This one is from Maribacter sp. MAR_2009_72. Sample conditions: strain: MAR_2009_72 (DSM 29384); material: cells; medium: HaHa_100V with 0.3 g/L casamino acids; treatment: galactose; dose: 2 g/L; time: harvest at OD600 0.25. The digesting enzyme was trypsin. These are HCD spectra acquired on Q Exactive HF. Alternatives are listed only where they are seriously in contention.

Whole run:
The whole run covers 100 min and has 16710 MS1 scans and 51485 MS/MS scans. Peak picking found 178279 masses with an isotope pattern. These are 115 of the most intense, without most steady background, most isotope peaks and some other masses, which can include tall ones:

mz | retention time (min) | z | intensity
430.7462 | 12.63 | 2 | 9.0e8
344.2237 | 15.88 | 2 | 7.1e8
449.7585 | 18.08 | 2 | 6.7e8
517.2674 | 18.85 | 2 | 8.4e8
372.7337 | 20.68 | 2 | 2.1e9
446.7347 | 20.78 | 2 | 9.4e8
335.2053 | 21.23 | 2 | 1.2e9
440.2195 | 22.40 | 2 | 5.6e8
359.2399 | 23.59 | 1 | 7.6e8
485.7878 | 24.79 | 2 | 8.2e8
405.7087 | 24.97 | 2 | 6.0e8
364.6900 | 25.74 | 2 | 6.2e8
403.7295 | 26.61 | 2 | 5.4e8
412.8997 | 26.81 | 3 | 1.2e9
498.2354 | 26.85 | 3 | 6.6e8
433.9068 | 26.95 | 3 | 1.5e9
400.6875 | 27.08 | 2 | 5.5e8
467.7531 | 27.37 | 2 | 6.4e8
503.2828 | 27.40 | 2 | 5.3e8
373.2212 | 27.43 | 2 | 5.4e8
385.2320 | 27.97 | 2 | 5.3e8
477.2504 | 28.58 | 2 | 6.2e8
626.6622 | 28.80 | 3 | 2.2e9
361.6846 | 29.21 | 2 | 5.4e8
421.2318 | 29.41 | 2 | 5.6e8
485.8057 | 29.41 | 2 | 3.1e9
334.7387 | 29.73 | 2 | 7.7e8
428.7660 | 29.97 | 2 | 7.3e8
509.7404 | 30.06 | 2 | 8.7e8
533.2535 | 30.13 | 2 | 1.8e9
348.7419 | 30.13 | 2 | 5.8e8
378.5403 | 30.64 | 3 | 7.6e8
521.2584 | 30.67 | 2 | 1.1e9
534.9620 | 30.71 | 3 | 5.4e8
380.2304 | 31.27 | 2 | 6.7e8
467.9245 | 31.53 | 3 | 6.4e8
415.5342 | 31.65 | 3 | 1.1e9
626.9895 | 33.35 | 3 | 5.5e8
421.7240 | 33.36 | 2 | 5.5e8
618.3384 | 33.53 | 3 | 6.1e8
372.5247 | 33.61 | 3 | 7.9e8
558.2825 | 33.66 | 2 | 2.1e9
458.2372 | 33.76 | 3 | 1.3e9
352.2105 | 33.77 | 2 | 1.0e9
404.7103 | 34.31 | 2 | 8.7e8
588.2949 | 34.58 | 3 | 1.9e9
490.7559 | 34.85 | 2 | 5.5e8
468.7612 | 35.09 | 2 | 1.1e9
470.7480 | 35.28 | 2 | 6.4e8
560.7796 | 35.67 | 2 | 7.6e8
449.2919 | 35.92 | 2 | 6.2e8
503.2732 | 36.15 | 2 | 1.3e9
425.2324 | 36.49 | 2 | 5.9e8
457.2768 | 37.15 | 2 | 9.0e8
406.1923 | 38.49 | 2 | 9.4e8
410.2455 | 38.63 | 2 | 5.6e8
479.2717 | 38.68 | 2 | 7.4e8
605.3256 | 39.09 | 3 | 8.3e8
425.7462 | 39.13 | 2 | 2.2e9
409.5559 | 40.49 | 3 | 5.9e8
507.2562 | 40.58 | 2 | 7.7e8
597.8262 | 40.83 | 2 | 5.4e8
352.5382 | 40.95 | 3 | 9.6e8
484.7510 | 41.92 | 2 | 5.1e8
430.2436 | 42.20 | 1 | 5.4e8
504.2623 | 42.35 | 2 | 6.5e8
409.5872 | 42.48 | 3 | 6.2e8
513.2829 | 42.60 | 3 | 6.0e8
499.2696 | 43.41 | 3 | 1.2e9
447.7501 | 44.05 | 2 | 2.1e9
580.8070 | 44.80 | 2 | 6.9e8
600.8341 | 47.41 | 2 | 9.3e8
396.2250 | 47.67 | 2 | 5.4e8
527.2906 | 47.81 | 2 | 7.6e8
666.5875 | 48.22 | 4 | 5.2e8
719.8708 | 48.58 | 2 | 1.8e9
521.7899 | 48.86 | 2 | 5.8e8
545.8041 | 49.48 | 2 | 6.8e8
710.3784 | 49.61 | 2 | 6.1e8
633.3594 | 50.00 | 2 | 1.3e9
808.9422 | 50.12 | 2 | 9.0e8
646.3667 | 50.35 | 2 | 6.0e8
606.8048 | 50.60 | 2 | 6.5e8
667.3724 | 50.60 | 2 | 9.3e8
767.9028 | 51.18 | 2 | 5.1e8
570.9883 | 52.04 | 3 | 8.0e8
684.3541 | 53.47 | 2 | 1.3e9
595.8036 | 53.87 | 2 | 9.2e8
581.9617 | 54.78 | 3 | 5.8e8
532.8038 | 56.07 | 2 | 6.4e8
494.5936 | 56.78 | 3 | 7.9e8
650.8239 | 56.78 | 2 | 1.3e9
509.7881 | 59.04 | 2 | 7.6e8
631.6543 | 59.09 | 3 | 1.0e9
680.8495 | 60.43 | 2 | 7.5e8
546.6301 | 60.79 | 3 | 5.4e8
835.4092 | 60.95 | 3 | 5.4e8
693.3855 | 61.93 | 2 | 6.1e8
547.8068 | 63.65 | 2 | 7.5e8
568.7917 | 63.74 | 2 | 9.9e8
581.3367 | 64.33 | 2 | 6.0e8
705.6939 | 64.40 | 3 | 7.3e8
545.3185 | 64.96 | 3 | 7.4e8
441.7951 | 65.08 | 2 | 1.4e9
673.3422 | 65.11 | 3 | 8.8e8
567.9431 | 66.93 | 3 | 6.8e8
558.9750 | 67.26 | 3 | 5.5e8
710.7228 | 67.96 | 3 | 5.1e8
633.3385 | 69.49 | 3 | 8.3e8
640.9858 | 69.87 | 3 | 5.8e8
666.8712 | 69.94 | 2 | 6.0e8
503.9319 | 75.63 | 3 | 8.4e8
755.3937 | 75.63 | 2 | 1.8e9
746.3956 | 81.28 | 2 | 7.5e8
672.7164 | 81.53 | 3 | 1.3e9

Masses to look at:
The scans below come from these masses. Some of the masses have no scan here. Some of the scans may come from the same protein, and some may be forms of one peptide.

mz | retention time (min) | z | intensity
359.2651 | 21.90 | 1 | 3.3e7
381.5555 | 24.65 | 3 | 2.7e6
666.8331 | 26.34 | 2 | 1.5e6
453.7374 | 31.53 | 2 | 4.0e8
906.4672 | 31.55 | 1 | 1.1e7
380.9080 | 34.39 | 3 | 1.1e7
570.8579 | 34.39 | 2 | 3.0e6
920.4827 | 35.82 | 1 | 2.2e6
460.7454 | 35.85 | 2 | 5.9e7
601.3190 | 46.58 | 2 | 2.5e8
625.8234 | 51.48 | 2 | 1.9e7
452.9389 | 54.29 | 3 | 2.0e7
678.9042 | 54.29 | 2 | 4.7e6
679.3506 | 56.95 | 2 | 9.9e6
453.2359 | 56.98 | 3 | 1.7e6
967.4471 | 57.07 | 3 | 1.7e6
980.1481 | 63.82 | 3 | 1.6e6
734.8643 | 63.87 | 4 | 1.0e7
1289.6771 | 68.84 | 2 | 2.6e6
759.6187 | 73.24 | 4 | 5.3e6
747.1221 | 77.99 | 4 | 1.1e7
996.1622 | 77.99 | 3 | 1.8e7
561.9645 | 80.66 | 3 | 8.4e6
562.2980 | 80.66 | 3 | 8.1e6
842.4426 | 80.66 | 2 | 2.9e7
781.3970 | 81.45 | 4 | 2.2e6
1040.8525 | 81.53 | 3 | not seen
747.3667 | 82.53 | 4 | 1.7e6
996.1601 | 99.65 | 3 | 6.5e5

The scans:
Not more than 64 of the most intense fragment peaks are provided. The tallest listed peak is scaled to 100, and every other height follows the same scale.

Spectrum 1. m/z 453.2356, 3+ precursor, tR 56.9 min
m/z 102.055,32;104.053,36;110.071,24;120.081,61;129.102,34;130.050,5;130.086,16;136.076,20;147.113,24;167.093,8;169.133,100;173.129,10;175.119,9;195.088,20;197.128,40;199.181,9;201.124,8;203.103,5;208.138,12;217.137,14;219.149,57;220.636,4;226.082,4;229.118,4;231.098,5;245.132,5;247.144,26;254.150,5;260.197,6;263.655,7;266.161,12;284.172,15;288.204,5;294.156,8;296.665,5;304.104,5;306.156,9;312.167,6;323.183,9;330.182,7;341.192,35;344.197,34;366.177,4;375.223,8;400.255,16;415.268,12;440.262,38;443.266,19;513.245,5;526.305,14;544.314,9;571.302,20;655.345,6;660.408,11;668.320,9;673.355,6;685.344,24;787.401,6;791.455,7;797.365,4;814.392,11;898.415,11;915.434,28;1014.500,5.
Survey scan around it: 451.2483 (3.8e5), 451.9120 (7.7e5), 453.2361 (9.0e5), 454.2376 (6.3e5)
Peak identities: y1 +K at 147.11; y2 +H at 284.17; y3 +G at 341.19; y4 +V at 440.26; y4 2+ at 220.64; y5 +M at 571.30; y6 +N at 685.34; y7 +E at 814.39; y8 +T at 915.43; y9 +V at 1014.50; b2 +PV at 197.13; b3 +F at 344.20; b4 +V at 443.27; b5 +T at 544.31; b6 +E at 673.36; b7 +N at 787.40; y1-H2O at 129.10; y1-NH3 at 130.09; y2-H2O at 266.16; y3-H2O at 323.18; y6-NH3 at 668.32; y7-NH3 at 797.37; y8-NH3 at 898.42; b5-H2O at 526.31; b6-H2O at 655.35; a2 at 169.13; a4 at 415.27; int. GH-CO at 167.09; int. VT-CO at 173.13; int. GH at 195.09; int. VT at 201.12; int. TE-CO at 203.10; int. VF-CO at 219.15; int. TE at 231.10; int. VF at 247.14; int. VGH at 294.16; E immonium at 102.06; M immonium at 104.05; H immonium at 110.07; F immonium at 120.08
Putative peptide: PVFVTENMVGHK (prob. 99%)
From: Small ribosomal subunit protein uS19 (rpsS, A0A1H4N9Y8, Maribacter dokdonensis)

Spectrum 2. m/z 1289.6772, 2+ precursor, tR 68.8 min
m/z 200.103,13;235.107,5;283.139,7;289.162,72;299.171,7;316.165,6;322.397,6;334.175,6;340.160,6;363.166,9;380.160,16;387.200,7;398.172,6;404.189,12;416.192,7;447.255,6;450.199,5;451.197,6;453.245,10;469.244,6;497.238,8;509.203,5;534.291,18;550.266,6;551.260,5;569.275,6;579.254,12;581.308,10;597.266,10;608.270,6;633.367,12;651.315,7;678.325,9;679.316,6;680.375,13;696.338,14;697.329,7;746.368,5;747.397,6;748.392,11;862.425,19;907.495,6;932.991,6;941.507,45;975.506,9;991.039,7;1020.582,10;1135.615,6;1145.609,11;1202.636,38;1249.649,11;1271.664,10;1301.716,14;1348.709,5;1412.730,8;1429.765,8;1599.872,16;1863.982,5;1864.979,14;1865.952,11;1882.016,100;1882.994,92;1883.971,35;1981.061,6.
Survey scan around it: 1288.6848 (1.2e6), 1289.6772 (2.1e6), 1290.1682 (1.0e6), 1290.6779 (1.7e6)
Peak identities: -
Putative peptide: unassigned

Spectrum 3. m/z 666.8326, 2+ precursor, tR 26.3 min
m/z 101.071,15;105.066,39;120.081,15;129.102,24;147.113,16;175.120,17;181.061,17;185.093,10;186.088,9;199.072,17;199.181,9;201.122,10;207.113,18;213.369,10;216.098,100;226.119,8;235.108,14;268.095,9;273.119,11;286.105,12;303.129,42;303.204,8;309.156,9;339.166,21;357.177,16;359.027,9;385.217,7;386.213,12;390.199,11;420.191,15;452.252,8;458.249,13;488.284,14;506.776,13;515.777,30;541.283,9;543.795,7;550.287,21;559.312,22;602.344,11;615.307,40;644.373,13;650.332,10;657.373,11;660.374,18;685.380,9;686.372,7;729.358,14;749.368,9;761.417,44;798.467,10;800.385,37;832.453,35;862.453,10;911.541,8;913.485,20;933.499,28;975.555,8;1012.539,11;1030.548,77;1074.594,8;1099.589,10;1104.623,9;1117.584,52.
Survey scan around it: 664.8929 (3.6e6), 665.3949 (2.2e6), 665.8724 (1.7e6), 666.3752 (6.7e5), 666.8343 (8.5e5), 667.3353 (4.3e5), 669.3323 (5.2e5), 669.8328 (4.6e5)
Peak identities: y1 +K at 147.11; y3 +NE at 390.20; y5 +PQ at 615.31; y6 +N at 729.36; y7 +A at 800.39; y8 +I at 913.49; b2 +FS at 235.11; b4 +GQ at 420.19; y1-H2O at 129.10; a2 at 207.11; Q immonium at 101.07; F immonium at 120.08
Putative peptide: FSGQIANPQNEK (prob. 99%)

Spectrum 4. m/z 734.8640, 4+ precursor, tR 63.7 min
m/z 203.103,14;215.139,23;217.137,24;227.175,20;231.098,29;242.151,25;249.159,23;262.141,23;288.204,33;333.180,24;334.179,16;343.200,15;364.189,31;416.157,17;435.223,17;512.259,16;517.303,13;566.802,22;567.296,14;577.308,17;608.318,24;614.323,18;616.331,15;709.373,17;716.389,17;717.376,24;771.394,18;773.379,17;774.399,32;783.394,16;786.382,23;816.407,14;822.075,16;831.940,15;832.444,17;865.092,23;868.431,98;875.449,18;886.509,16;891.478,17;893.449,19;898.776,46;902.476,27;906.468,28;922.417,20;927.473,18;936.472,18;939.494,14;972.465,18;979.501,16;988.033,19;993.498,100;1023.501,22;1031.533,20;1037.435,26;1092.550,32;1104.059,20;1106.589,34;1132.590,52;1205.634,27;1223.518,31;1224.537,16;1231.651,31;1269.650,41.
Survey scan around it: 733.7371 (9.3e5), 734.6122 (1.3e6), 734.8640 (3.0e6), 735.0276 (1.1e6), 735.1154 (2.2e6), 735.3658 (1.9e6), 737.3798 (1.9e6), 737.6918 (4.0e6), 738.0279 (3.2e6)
Peak identities: y2 +DK at 262.14; y3 +A at 333.18; y5 +AI at 517.30; y7 +EQ at 774.40; y9 +EK at 1031.53; y10 +T at 1132.59; y10 2+ at 566.80; y11 +V at 1231.65; y11 2+ at 616.33; y12 2+ +W at 709.37; y15 2+ +FNA at 875.45; y16 2+ +K at 939.49; y19 2+ +AEE at 1104.06; y21 3+ +EQ at 822.08; y22 3+ +E at 865.09; y23 3+ +T at 898.78; y24 3+ +L at 936.47; b3 +GAL at 242.15; b4 +T at 343.20; b23 3+ at 868.43
Putative peptide: GALTEEQAEEKFNAWVTEKEQAIADK as its M+1 isotope (prob. 98%)

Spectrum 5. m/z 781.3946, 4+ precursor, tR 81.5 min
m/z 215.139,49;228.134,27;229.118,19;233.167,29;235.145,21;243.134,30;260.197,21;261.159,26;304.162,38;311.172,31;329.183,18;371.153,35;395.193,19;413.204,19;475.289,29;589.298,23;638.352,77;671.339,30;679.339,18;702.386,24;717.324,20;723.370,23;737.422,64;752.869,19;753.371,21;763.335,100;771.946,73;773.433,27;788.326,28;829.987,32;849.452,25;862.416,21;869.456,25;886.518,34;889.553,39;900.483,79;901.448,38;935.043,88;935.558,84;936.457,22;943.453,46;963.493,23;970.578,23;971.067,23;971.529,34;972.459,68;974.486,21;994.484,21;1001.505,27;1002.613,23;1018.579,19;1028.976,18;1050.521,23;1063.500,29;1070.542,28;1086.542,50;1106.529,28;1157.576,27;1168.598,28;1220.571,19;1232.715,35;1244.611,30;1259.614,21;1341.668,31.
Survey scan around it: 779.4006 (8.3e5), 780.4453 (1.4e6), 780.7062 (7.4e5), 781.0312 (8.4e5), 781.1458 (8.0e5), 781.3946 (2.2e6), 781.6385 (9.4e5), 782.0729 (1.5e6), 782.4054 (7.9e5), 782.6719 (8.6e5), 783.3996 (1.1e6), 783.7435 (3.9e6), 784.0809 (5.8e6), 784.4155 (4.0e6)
Peak identities: y2 +ER at 304.16; y7 at 763.34; y8 +V at 862.42; y10 +NS at 1063.50; y12 +PV at 1259.61; b9 2+ at 589.30; b13 2+ at 752.87; b19 2+ at 1086.54; y19-H2O 2+ at 963.49; y21-NH3 2+ at 1106.53; b8-NH3 at 974.49; b13 2+ isotope at 753.37
Putative peptide: EWGLYDKVWQAGAMLLPVNSVGVMGDER as its M+2 isotope (prob. 85%) / anything else (prob. 15%)

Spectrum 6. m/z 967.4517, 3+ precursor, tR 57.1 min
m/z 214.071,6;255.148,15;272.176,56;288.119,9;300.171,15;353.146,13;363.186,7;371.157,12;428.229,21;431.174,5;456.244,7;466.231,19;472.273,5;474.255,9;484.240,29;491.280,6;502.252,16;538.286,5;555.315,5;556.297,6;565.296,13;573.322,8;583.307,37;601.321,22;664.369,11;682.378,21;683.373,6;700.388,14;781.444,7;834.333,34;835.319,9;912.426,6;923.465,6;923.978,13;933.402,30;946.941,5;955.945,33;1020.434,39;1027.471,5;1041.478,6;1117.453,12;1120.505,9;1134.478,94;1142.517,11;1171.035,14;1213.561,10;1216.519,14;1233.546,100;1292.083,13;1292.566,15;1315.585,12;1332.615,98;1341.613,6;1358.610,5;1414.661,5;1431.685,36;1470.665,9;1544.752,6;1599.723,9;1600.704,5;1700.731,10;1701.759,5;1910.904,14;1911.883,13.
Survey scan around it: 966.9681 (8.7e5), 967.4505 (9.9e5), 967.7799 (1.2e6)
Peak identities: -
Putative peptide: no confident match

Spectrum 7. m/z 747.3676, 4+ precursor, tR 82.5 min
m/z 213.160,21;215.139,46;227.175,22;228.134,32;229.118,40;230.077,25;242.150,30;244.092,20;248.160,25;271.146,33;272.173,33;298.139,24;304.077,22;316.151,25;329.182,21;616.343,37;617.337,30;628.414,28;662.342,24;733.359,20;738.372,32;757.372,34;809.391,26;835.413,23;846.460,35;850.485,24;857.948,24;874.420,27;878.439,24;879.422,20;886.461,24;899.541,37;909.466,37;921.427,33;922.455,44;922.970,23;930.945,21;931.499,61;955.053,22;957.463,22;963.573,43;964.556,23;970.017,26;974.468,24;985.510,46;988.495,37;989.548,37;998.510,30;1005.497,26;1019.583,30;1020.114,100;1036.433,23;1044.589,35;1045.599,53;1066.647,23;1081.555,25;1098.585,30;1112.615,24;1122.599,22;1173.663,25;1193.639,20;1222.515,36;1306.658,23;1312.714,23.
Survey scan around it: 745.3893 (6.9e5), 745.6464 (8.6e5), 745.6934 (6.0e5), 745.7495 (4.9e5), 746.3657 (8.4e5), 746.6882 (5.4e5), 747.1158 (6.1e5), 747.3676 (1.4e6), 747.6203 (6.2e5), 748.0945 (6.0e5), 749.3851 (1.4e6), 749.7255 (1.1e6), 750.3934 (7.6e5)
Peak identities: -
Putative peptide: unknown

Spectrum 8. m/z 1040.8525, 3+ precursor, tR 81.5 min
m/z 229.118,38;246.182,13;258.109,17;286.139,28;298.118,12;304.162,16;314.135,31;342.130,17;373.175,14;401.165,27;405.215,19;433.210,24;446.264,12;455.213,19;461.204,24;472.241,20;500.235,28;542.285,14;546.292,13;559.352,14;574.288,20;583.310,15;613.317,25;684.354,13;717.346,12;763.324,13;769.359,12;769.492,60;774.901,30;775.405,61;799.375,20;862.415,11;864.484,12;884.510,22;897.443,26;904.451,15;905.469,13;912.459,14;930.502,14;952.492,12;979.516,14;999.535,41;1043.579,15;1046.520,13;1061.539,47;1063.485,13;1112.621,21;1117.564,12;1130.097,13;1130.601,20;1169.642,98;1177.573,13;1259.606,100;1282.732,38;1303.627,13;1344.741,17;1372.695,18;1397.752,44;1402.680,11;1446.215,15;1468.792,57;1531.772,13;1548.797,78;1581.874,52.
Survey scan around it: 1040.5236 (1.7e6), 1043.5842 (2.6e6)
Peak identities: y2 +ER at 304.16; y8 at 862.42; y10 +NS at 1063.49; y12 +PV at 1259.61; y13 +L at 1372.70; b9 at 1177.57; b12 2+ +QAG at 717.35; b2-H2O at 298.12
Putative peptide: EWGLYDKVWQAGAMLLPVNSVGVMGDER (prob. 80%) / anything else (prob. 20%)

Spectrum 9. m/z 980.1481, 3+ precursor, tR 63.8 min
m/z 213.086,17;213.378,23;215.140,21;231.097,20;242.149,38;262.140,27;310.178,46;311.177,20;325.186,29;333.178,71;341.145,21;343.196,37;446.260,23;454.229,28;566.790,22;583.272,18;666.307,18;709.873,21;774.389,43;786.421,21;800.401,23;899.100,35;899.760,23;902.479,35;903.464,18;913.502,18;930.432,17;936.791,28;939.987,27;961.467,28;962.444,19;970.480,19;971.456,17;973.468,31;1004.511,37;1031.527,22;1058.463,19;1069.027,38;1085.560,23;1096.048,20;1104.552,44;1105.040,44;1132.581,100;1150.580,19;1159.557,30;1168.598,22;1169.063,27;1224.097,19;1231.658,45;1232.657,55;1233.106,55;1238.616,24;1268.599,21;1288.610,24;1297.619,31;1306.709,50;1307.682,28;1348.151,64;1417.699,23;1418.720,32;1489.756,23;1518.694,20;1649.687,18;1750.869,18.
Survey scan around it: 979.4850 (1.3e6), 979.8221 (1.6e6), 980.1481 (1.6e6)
Peak identities: y2 +DK at 262.14; y3 +A at 333.18; y4 +I at 446.26; y7 +EQA at 774.39; y8 +K at 902.48; y9 +E at 1031.53; y10 +T at 1132.58; y10 2+ at 566.79; y11 +V at 1231.66; y15 at 1750.87; y16 2+ +K at 939.99; y17 2+ +E at 1004.51; y18 2+ +E at 1069.03; y19 2+ +A at 1104.55; y21 2+ +EQ at 1233.11; y22 2+ +E at 1297.62; y23 2+ +T at 1348.15; y23 3+ at 899.10; y24 3+ +L at 936.79; b3 +GAL at 242.15; b4 +T at 343.20; b10 at 1058.46; y19-NH3 2+ at 1096.05; y20-H2O 2+ at 1159.56; y21-H2O 2+ at 1224.10; y22-H2O 2+ at 1288.61; b4-H2O at 325.19; b5-H2O at 454.23; b6-H2O at 583.27; precursor-H2O 3+ at 973.47; int. TE-H2O at 213.09; int. LT at 215.14; int. TE at 231.10; y11 isotope at 1232.66
Putative peptide: GALTEEQAEEKFN(deam)AWVTEKEQAIADK as its M+2 isotope (prob. 90%)

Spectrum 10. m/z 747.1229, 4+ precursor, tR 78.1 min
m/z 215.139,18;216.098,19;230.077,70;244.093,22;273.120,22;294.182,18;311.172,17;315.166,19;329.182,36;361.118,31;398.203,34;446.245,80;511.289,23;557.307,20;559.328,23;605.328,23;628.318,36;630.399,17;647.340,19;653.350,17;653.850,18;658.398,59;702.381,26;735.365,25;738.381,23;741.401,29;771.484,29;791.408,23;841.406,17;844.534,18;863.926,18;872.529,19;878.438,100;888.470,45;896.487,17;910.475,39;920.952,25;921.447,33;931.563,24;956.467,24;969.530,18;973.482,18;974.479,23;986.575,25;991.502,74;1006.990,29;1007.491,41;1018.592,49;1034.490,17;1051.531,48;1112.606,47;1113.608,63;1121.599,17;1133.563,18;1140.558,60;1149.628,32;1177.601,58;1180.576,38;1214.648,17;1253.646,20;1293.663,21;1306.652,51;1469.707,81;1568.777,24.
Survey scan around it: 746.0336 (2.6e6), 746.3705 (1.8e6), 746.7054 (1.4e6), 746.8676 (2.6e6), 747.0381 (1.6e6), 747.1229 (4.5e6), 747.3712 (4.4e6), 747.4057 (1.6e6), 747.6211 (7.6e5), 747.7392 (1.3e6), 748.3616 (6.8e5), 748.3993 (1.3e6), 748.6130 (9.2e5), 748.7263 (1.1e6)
Peak identities: y5 at 605.33; y6 +W at 791.41; y7 +S at 878.44; y9 +WI at 1177.60; y10 +E at 1306.65; y11 +Y at 1469.71; y11 2+ at 735.37; y12 +V at 1568.78; y14 2+ +SA at 863.93; y15 2+ +N at 920.95; y16 2+ +A at 956.47; y17 2+ +T at 1006.99; b3 +SLQ at 329.18; b3-H2O at 311.17; b4-H2O at 398.20; b5-H2O at 511.29; b8-H2O at 841.41; int. ANS at 273.12; y15 2+ isotope at 921.45; y17 2+ isotope at 1007.49
Putative peptide: SLQSIQDSLTANSAVYEWISWNSEKK as its M+1 isotope (prob. 98%)

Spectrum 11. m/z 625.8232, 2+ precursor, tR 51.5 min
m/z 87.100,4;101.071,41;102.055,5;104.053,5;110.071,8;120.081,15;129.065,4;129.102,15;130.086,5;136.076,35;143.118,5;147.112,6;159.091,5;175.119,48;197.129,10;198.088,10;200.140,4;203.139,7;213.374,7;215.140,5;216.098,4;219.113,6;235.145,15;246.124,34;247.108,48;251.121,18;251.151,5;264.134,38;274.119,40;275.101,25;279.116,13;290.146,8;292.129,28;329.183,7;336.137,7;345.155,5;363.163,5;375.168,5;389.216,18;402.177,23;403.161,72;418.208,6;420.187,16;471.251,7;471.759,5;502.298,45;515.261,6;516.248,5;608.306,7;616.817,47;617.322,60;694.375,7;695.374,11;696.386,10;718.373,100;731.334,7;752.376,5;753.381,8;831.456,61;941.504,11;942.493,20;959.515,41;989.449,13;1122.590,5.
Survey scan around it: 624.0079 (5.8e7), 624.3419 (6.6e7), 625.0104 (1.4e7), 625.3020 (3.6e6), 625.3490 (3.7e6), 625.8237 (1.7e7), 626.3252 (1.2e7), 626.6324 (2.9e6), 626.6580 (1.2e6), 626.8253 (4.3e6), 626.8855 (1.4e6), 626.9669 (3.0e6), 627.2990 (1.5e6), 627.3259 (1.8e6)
Peak identities: y1 +R at 175.12; y2 +D at 290.15; y3 +V at 389.22; y4 +I at 502.30; y5 +D at 617.32; y6 +T at 718.37; y7 +I at 831.46; y8 +Q at 959.52; b2 +QY at 292.13; b3 +Q at 420.19; y8-H2O at 941.50; y8-NH3 at 942.49; y8-H2O 2+ at 471.25; b2-H2O at 274.12; b2-NH3 at 275.10; b3-H2O at 402.18; b3-NH3 at 403.16; b4-H2O at 515.26; b4-NH3 at 516.25; b6-H2O at 731.33; a1 at 101.07; a2 at 264.13; precursor-H2O 2+ at 616.82; int. IT-H2O at 197.13; int. IT at 215.14; Y immonium at 136.08
Putative peptide: QYQITDIVDR (prob. 99%)
From: 2-dehydro-3-deoxygluconokinase (SAMN05192540_0549, A0A1H4JSA7, Maribacter dokdonensis)

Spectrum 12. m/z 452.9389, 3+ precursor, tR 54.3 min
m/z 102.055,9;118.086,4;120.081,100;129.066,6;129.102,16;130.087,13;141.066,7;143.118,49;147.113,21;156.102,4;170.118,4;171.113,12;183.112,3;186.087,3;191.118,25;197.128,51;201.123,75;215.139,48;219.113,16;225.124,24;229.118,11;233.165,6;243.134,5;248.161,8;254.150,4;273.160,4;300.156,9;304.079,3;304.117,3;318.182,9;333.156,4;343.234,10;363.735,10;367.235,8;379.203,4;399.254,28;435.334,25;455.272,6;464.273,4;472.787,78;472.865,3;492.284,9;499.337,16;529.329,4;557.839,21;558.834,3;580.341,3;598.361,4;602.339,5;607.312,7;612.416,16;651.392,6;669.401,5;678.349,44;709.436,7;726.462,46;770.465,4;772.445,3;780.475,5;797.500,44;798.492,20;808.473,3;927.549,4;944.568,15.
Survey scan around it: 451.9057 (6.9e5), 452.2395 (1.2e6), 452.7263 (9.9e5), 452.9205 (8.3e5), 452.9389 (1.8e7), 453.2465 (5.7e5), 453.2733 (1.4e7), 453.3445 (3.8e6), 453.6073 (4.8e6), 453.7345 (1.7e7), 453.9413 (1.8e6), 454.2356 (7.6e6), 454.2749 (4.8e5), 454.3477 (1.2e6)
Peak identities: y1 +K at 147.11; y3 +PV at 343.23; y4 +R at 499.34; y5 +I at 612.42; y6 +N at 726.46; y6 2+ at 363.74; y7 +A at 797.50; y7 2+ at 399.25; y8 +F at 944.57; y8 2+ at 472.79; y9 2+ +L at 529.33; y10 2+ +G at 557.84; b2 +EL at 243.13; b3 +G at 300.16; y1-H2O at 129.10; y1-NH3 at 130.09; y6-NH3 at 709.44; y7-NH3 at 780.48; y8-NH3 at 927.55; y8-NH3 2+ at 464.27; b2-H2O at 225.12; a1 at 102.06; a2 at 215.14; int. LG-CO at 143.12; int. LG at 171.11; int. AN at 186.09; int. FA-CO at 191.12; int. PV at 197.13; int. FA at 219.11; int. GLF at 318.18; int. FAN at 333.16; int. ANIR at 455.27; F immonium at 120.08
Putative peptide: ELGLFANIRPVK (prob. 99%)
Probable co-eluting peptide: DIADLMTK, 2+, precursor 453.73. Ions: b2 at 229.12; y2 at 248.16; y3 at 379.20; y4 at 492.28; y5 at 607.31; y6 at 678.35

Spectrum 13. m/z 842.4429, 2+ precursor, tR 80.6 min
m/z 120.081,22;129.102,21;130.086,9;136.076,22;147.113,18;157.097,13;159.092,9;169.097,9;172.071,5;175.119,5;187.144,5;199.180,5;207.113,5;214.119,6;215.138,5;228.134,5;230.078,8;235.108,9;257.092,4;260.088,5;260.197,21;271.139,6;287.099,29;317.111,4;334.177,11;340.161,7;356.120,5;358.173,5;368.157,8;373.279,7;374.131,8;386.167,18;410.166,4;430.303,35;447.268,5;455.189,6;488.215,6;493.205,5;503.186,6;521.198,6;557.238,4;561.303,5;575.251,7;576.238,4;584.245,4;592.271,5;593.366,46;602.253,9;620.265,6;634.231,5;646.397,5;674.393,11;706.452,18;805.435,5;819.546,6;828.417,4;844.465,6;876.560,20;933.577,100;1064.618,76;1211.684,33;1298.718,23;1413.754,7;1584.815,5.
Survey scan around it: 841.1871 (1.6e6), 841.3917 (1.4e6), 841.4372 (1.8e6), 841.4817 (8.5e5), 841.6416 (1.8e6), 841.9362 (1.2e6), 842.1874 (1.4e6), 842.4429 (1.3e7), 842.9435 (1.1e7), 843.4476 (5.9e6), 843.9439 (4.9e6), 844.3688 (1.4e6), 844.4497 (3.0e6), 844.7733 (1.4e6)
Peak identities: y1 +K at 147.11; y2 +L at 260.20; y3 +L at 373.28; y4 +G at 430.30; y5 +Y at 593.37; y6 +I at 706.45; y8 +GL at 876.56; y9 +G at 933.58; y10 +M at 1064.62; y11 +F at 1211.68; y12 +S at 1298.72; y13 +D at 1413.75; y16 +GGG at 1584.82; b2 +VG at 157.10; b3 +G at 214.12; b4 +G at 271.14; b5 +D at 386.17; b7 +SF at 620.27; y1-NH3 at 130.09; b5-H2O at 368.16; b6-H2O at 455.19; b7-H2O at 602.25; a2 at 129.10; a5 at 358.17; a7 at 592.27; int. GGG at 172.07; int. SF-CO at 207.11; int. GGL at 228.13; int. GGD at 230.08; int. SF at 235.11; int. GDS at 260.09; int. GGGD at 287.10; int. GGDS at 317.11; int. IYG at 334.18; F immonium at 120.08; Y immonium at 136.08
Putative peptide: VGGGDSFMGGLIYGLLK (prob. 99%)
From: 2-dehydro-3-deoxygluconokinase (SAMN05192540_0549, A0A1H4JSA7, Maribacter dokdonensis)

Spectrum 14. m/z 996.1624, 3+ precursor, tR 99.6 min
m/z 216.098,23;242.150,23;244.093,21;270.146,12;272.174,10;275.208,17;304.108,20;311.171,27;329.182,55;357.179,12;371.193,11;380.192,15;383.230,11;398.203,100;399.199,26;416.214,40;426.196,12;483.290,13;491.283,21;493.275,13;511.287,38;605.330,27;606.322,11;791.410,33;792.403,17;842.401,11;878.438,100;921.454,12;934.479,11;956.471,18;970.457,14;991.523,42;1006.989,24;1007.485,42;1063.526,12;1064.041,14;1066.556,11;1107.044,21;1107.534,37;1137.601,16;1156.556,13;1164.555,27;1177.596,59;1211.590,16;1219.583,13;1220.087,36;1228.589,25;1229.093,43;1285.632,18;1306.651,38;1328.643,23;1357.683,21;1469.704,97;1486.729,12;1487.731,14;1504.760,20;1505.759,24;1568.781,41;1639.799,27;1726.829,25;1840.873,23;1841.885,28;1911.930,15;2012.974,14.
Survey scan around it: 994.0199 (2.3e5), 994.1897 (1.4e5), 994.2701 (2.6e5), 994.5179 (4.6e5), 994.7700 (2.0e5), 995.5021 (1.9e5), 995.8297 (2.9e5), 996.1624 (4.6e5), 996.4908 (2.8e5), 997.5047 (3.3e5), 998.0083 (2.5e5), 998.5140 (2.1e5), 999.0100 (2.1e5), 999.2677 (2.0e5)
Peak identities: y2 +KK at 275.21; y4 +SE at 491.28; y5 +N at 605.33; y6 +W at 791.41; y7 +S at 878.44; y8 +I at 991.52; y9 +W at 1177.60; y10 +E at 1306.65; y11 +Y at 1469.70; y12 +V at 1568.78; y13 +A at 1639.80; y14 +S at 1726.83; y15 +N at 1840.87; y16 +A at 1911.93; y16 2+ at 956.47; y17 +T at 2012.97; y17 2+ at 1006.99; y18 2+ +L at 1063.53; y19 2+ +S at 1107.04; y20 2+ +D at 1164.56; y21 2+ +Q at 1228.59; y23 2+ +SI at 1328.64; b3 +SLQ at 329.18; b4 +S at 416.21; y21-H2O 2+ at 1219.58; y21-NH3 2+ at 1220.09; b3-H2O at 311.17; b4-H2O at 398.20; b5-H2O at 511.29; b8-NH3 at 842.40; int. QS at 216.10; int. LQ at 242.15; int. QD at 244.09; int. IQD at 357.18; y17 2+ isotope at 1007.49; y21 2+ isotope at 1229.09; y15 isotope at 1841.89
Putative peptide: SLQSIQDSLTANSAVYEWISWNSEKK as its M+2 isotope (prob. 98%)

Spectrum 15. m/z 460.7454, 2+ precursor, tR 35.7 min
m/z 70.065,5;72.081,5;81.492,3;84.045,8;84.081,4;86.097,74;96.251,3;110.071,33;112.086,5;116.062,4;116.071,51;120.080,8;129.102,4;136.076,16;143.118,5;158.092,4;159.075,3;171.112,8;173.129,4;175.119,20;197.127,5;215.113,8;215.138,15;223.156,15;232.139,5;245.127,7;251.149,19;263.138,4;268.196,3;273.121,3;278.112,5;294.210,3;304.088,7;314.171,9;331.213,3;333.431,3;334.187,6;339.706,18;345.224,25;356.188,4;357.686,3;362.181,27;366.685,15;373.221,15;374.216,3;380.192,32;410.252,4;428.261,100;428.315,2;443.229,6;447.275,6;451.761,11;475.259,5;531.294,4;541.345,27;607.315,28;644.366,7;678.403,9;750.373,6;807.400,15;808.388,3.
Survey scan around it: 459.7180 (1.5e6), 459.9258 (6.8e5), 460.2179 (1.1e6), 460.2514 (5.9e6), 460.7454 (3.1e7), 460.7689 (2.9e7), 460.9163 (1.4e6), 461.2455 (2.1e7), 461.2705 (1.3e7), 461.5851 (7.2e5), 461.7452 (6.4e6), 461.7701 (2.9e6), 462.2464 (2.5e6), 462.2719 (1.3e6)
Peak identities: y1 +R at 175.12; y3 +PT at 373.22; y5 +FS at 607.32; y6 +E(me) at 750.37; y7 +G at 807.40; b2 +LG at 171.11; b3 +E(me) at 314.17; y1-NH3 at 158.09; y3-NH3 at 356.19; y6-H2O 2+ at 366.69; b4-H2O at 443.23; a2 at 143.12; P immonium at 70.07; L/I immonium at 86.10; R-NH3 immonium at 112.09; F immonium at 120.08
Putative peptide: LGE(me)FSPTR (prob. 90%)
From: Small ribosomal subunit protein uS19 (rpsS, A0A1H4N9Y8, Maribacter dokdonensis)

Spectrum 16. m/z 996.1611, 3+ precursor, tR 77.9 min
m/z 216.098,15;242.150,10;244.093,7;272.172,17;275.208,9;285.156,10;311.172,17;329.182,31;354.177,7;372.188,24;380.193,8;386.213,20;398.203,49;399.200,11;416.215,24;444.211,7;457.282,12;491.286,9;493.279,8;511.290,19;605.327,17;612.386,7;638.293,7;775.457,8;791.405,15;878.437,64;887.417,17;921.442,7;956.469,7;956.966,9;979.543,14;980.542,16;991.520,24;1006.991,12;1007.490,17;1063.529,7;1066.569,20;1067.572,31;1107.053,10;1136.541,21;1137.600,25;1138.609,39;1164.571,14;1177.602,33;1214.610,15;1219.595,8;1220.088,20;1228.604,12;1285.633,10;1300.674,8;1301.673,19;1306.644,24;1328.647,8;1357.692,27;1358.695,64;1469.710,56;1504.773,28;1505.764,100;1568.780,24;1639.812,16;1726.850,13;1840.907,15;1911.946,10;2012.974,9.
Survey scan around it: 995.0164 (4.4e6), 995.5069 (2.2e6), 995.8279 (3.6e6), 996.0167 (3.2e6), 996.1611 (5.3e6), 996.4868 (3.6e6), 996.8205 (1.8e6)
Peak identities: y2 +KK at 275.21; y4 +SE at 491.29; y5 +N at 605.33; y6 +W at 791.41; y7 +S at 878.44; y8 +I at 991.52; y9 +W at 1177.60; y10 +E at 1306.64; y11 +Y at 1469.71; y12 +V at 1568.78; y13 +A at 1639.81; y14 +S at 1726.85; y15 +N at 1840.91; y16 +A at 1911.95; y16 2+ at 956.47; y17 +T at 2012.97; y17 2+ at 1006.99; y18 2+ +L at 1063.53; y19 2+ +S at 1107.05; y20 2+ +D at 1164.57; y21 2+ +Q at 1228.60; y23 2+ +SI at 1328.65; b3 +SLQ at 329.18; b4 +S at 416.22; y21-H2O 2+ at 1219.60; y21-NH3 2+ at 1220.09; b3-H2O at 311.17; b4-H2O at 398.20; b5-H2O at 511.29; int. QS at 216.10; int. LQ at 242.15; int. QD at 244.09; int. NSAV at 372.19; int. SIQD at 444.21; y16 2+ isotope at 956.97; y17 2+ isotope at 1007.49
Putative peptide: SLQSIQDSLTANSAVYEWISWNSEKK as its M+2 isotope (prob. 98%)

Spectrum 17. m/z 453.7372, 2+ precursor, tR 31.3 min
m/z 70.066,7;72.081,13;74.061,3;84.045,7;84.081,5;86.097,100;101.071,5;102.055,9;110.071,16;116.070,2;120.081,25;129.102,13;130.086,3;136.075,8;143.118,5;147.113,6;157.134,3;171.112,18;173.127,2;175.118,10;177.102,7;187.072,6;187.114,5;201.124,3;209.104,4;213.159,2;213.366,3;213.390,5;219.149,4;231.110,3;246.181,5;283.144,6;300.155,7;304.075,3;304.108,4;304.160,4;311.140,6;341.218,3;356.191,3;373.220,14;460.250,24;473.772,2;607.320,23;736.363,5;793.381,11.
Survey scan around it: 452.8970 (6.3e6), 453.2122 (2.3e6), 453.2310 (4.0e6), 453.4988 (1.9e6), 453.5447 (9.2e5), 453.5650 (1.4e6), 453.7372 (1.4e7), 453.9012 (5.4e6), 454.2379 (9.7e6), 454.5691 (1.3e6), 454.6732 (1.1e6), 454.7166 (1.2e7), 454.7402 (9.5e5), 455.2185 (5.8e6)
Compared with scan 15, the neutral mass is about 14.02 Da lighter. The peaks in common include that scan's b2, y1, y3 and y5. Moved by the same mass: that scan's b3 to 300.16, y6 to 736.36, y7 to 793.38.
Peak identities: y1 +R at 175.12; y3 +PT at 373.22; y4 +S at 460.25; y5 +F at 607.32; y5 2+ at 304.16; y6 +E at 736.36; y7 +G at 793.38; b2 +LG at 171.11; b3 +E at 300.16; y3-NH3 at 356.19; a2 at 143.12; int. GE at 187.07; P immonium at 70.07; T immonium at 74.06; E-H2O immonium at 84.05; L/I immonium at 86.10; E immonium at 102.06; F immonium at 120.08
Putative peptide: LGEFSPTR (prob. 99%)
From: Small ribosomal subunit protein uS19 (rpsS, A0A1H4N9Y8, Maribacter dokdonensis)

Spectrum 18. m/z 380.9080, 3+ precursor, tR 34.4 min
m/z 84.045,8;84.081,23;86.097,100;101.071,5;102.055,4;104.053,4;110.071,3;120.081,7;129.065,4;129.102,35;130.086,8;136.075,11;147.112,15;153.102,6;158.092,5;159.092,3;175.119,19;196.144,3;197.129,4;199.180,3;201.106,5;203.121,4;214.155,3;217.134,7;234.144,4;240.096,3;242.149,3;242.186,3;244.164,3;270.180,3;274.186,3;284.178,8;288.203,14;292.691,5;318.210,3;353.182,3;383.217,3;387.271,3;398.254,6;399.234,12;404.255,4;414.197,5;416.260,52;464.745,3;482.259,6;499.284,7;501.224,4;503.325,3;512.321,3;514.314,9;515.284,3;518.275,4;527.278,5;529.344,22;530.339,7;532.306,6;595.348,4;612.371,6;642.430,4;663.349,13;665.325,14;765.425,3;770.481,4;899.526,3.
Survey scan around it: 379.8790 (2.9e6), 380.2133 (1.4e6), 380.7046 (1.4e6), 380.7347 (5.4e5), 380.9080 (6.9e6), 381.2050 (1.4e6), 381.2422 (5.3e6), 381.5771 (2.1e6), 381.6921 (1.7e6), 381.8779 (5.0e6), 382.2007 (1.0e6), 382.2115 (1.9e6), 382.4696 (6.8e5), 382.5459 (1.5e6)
Peak identities: y1 +R at 175.12; y2 +I at 288.20; y3 +Q at 416.26; y4 +L at 529.34; y5 +L at 642.43; y6 +Q at 770.48; y7 +E at 899.53; y8 2+ +K at 514.31; b2 +IK at 242.19; b4 +EQ at 499.28; b5 +L at 612.37; y1-NH3 at 158.09; y3-NH3 at 399.23; y4-NH3 at 512.32; b4-NH3 at 482.26; b5-NH3 at 595.35; int. QL-CO at 214.16; int. QL at 242.15; E-H2O immonium at 84.05; K-NH3 immonium at 84.08; L/I immonium at 86.10; Q immonium at 101.07; E immonium at 102.06
Putative peptide: IKEQLLQIR (prob. 99%)
From: AraC-type DNA-binding protein (SAMN05192540_0576, A0A1H4JTV1, Maribacter dokdonensis)

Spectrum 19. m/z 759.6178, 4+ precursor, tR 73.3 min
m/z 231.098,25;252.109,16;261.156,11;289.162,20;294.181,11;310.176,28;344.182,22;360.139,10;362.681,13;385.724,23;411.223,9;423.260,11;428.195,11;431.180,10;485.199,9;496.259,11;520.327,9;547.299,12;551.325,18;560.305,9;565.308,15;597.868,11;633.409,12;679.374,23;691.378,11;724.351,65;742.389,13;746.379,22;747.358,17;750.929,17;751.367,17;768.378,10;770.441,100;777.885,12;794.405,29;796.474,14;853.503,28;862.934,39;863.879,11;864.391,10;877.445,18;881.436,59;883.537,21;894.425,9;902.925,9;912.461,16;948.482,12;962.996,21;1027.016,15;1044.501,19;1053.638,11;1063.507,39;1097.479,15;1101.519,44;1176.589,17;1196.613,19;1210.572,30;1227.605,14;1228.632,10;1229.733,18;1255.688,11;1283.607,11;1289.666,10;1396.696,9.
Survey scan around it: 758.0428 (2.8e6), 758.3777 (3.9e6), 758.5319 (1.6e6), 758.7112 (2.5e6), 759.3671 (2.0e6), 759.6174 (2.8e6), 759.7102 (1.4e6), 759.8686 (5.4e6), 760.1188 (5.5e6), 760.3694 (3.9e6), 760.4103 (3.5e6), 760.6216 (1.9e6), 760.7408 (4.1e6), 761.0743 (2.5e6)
Peak identities: y2 +FK at 294.18; y4 +MA at 496.26; y6 +PM at 724.35; y6 2+ at 362.68; b5 at 520.33; b6 +L at 633.41; b7 +Y at 796.47; b8 +G at 853.50; b11 +PMD at 1196.61
Putative peptide: LVLHGLYGPMDIMGNHYDGQVPMMAFK as its M+1 isotope (prob. 65%) / LVLHGLYGPMDIMGN(deam)HYDGQVPMMAFK (prob. 20%) / anything else (prob. 15%)

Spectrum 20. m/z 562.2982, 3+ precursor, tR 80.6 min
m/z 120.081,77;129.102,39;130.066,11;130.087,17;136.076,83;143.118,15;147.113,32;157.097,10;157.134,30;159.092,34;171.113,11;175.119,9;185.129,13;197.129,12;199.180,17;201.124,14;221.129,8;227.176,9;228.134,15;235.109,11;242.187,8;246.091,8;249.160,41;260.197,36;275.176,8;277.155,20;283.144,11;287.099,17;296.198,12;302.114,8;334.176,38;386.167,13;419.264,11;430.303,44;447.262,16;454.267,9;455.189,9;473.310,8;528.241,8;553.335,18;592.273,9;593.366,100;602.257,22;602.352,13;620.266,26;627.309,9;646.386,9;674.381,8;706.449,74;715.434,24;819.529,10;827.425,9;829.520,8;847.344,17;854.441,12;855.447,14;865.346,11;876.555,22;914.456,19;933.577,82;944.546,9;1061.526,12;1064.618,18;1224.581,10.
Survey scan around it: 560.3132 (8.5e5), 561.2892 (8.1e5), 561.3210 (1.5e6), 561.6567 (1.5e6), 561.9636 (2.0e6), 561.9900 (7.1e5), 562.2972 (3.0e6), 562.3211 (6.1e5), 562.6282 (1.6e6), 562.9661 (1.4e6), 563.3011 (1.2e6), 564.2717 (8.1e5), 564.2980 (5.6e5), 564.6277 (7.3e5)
Peak identities: y1 +K at 147.11; y2 +L at 260.20; y4 +GL at 430.30; y5 +Y at 593.37; y6 +I at 706.45; y7 +L at 819.53; y8 +G at 876.56; y9 +G at 933.58; y10 +M at 1064.62; b2 +VG at 157.10; b5 +GGD at 386.17; b7 +SF at 620.27; b10 +MGG at 865.35; y1-NH3 at 130.09; y2-H2O at 242.19; b6-H2O at 455.19; b7-H2O at 602.26; b10-H2O at 847.34; a2 at 129.10; a7 at 592.27; int. GL-CO at 143.12; int. GL at 171.11; int. LI-CO at 199.18; int. LI at 227.18; int. GGL at 228.13; int. SF at 235.11; int. MGG at 246.09; int. IY-CO at 249.16; int. IY at 277.16; int. GGGD at 287.10; int. IYG at 334.18; int. GLIY at 447.26; F immonium at 120.08; Y immonium at 136.08
Putative peptide: VGGGDSFMGGLIYGLLK as its M+1 isotope (prob. 99%)
From: 2-dehydro-3-deoxygluconokinase (SAMN05192540_0549, A0A1H4JSA7, Maribacter dokdonensis)

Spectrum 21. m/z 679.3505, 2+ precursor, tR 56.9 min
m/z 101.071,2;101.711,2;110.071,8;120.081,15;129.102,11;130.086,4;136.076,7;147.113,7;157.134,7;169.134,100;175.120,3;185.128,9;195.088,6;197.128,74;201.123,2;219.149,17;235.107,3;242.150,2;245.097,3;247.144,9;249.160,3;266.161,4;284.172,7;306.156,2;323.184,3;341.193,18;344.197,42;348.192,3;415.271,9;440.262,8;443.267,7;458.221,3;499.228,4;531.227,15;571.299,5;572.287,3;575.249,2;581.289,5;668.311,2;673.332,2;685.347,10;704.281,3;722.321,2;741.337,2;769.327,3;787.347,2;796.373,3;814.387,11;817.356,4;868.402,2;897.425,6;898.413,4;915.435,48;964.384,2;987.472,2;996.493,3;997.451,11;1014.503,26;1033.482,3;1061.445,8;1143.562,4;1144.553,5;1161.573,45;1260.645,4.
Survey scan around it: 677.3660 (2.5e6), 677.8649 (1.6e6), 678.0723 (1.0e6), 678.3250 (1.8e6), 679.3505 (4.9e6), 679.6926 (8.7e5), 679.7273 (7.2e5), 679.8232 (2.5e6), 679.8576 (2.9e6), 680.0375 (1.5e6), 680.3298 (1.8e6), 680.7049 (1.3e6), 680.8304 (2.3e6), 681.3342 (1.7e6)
The same neutral mass as scan 1, in a different charge state and at about the same time. Recurring here: scan 1's y2, y3, y4, y5, y6, y7, y8 and y9.
Peak identities: y1 +K at 147.11; y2 +H at 284.17; y3 +G at 341.19; y4 +V at 440.26; y5 +M at 571.30; y6 +N at 685.35; y7 +E at 814.39; y8 +T at 915.44; y8 2+ at 458.22; y9 +V at 1014.50; y10 +F at 1161.57; y10 2+ at 581.29; y11 +V at 1260.65; b2 +PV at 197.13; b3 +F at 344.20; b4 +V at 443.27; y1-H2O at 129.10; y1-NH3 at 130.09; y2-H2O at 266.16; y3-H2O at 323.18; y7-H2O at 796.37; y8-H2O at 897.43; y8-NH3 at 898.41; y9-H2O at 996.49; y10-H2O at 1143.56; y10-NH3 at 1144.55; y10-H2O 2+ at 572.29; a2 at 169.13; a4 at 415.27; int. GH at 195.09; int. VT at 201.12; int. VF-CO at 219.15; int. VF at 247.14; int. FVT at 348.19; H immonium at 110.07; F immonium at 120.08
Putative peptide: PVFVTENMVGHK (prob. 99%)
From: Small ribosomal subunit protein uS19 (rpsS, A0A1H4N9Y8, Maribacter dokdonensis)

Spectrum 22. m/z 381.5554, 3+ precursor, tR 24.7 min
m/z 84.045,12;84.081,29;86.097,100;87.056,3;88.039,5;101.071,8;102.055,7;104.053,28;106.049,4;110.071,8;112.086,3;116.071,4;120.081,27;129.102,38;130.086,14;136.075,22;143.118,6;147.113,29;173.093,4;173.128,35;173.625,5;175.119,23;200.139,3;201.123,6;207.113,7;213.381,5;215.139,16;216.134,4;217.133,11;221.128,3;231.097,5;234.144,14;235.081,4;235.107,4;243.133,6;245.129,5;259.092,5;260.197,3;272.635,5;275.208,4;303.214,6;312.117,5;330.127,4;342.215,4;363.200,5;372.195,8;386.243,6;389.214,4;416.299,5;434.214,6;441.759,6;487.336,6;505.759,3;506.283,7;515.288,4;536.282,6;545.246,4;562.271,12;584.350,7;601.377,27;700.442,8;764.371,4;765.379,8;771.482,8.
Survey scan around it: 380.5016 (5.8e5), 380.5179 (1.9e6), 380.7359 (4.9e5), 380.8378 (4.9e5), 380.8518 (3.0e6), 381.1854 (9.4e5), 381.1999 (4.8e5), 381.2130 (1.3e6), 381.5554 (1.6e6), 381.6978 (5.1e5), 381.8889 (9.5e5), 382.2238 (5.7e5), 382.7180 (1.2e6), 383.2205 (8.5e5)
Peak identities: y1 +R at 175.12; y2 +K at 303.21; y3 +I at 416.30; y4 +A at 487.34; y5 +N at 601.38; y6 +V at 700.44; y7 +A at 771.48; y7 2+ at 386.24; y9 2+ +EE at 515.29; b2 +IE at 243.13; y3-NH3 2+ at 200.14; y5-NH3 at 584.35; y6-NH3 2+ at 342.22; y8-H2O 2+ at 441.76; y9-H2O 2+ at 506.28; a2 at 215.14; int. EEA-H2O at 312.12; int. EEA at 330.13; E-H2O immonium at 84.05; K-NH3 immonium at 84.08; L/I immonium at 86.10; N immonium at 87.06; E immonium at 102.06; R-NH3 immonium at 112.09
Putative peptide: IEEAVNAIKR (prob. 99%)
From: AraC-type DNA-binding protein (SAMN05192540_0576, A0A1H4JTV1, Maribacter dokdonensis)

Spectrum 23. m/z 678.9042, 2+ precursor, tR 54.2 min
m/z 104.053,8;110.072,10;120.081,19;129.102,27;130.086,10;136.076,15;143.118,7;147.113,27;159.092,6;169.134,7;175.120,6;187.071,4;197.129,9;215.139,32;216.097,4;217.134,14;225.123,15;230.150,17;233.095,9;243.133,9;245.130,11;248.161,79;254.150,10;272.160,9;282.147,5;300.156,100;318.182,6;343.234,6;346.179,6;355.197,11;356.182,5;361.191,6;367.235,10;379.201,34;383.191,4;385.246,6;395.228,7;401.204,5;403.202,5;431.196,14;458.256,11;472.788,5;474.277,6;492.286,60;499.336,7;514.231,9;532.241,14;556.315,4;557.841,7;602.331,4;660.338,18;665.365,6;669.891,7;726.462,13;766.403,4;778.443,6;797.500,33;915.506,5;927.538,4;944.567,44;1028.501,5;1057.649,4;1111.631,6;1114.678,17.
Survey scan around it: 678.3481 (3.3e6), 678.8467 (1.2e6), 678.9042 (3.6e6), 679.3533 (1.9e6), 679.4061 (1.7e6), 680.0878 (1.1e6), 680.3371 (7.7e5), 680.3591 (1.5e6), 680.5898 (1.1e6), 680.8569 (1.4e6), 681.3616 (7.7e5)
The same neutral mass as scan 12, at another charge and at about the same time. Shared peaks include that scan's y1, y3, y4, y6, y7, y8, y8 2+ and y10 2+.
Peak identities: y1 +K at 147.11; y3 +PV at 343.23; y4 +R at 499.34; y6 +NI at 726.46; y7 +A at 797.50; y8 +F at 944.57; y8 2+ at 472.79; y9 +L at 1057.65; y10 +G at 1114.68; y10 2+ at 557.84; b2 +EL at 243.13; b3 +G at 300.16; b10 at 1111.63; b10 2+ at 556.32; y1-H2O at 129.10; y1-NH3 at 130.09; y8-NH3 at 927.54; b2-H2O at 225.12; b3-H2O at 282.15; b4-H2O at 395.23; a2 at 215.14; a3 at 272.16; int. PV-CO at 169.13; int. PV at 197.13; int. GLF at 318.18; F immonium at 120.08
Putative peptide: ELGLFANIRPVK (prob. 99%)

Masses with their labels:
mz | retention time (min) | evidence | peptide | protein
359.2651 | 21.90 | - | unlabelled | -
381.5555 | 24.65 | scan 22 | IEEAVNAIKR | AraC-type DNA-binding protein (A0A1H4JTV1)
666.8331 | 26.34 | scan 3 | FSGQIANPQNEK | -
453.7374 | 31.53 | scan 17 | LGEFSPTR | rpsS
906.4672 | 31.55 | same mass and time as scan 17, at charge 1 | LGEFSPTR | rpsS
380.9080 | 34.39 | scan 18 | IKEQLLQIR | AraC-type DNA-binding protein (A0A1H4JTV1)
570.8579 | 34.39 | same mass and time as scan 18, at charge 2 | IKEQLLQIR | AraC-type DNA-binding protein (A0A1H4JTV1)
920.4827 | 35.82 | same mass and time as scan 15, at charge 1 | LGE(me)FSPTR | rpsS
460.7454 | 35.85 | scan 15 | LGE(me)FSPTR | rpsS
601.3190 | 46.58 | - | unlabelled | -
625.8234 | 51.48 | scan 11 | QYQITDIVDR | 2-dehydro-3-deoxygluconokinase (A0A1H4JSA7)
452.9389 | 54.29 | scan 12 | ELGLFANIRPVK | -
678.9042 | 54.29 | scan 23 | ELGLFANIRPVK | -
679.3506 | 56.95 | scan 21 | PVFVTENMVGHK | rpsS
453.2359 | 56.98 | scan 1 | PVFVTENMVGHK | rpsS
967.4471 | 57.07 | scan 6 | unlabelled | -
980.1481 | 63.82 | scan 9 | GALTEEQAEEKFN(deam)AWVTEKEQAIADK as its M+2 isotope | -
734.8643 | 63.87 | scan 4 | GALTEEQAEEKFNAWVTEKEQAIADK as its M+1 isotope | -
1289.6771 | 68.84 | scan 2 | unlabelled | -
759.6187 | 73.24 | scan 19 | LVLHGLYGPMDIMGNHYDGQVPMMAFK as its M+1 isotope (uncertain) | -
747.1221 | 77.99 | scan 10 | SLQSIQDSLTANSAVYEWISWNSEKK as its M+1 isotope | -
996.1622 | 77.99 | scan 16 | SLQSIQDSLTANSAVYEWISWNSEKK as its M+2 isotope | -
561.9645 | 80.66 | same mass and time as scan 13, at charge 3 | VGGGDSFMGGLIYGLLK | 2-dehydro-3-deoxygluconokinase (A0A1H4JSA7)
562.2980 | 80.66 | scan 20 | VGGGDSFMGGLIYGLLK as its M+1 isotope | 2-dehydro-3-deoxygluconokinase (A0A1H4JSA7)
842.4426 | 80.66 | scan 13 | VGGGDSFMGGLIYGLLK | 2-dehydro-3-deoxygluconokinase (A0A1H4JSA7)
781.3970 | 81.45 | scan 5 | EWGLYDKVWQAGAMLLPVNSVGVMGDER as its M+2 isotope | -
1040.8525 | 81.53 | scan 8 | EWGLYDKVWQAGAMLLPVNSVGVMGDER (uncertain) | -
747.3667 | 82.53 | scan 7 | unlabelled | -
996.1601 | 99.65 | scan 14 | SLQSIQDSLTANSAVYEWISWNSEKK as its M+2 isotope | -

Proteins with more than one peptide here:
- Scans 1, 15, 17 and 21: 2 peptides of Small ribosomal subunit protein uS19 (rpsS, A0A1H4N9Y8, Maribacter dokdonensis). These scans cover residues 59-78 of its 92 residues.
- Scans 11, 13 and 20: 2 peptides of 2-dehydro-3-deoxygluconokinase (SAMN05192540_0549, A0A1H4JSA7, Maribacter dokdonensis). These scans cover residues 274-300 of its 348 residues.
- Scans 18 and 22: 2 peptides of AraC-type DNA-binding protein (SAMN05192540_0576, A0A1H4JTV1, Maribacter dokdonensis). These scans cover residues 165-173 and 223-232 of its 330 residues.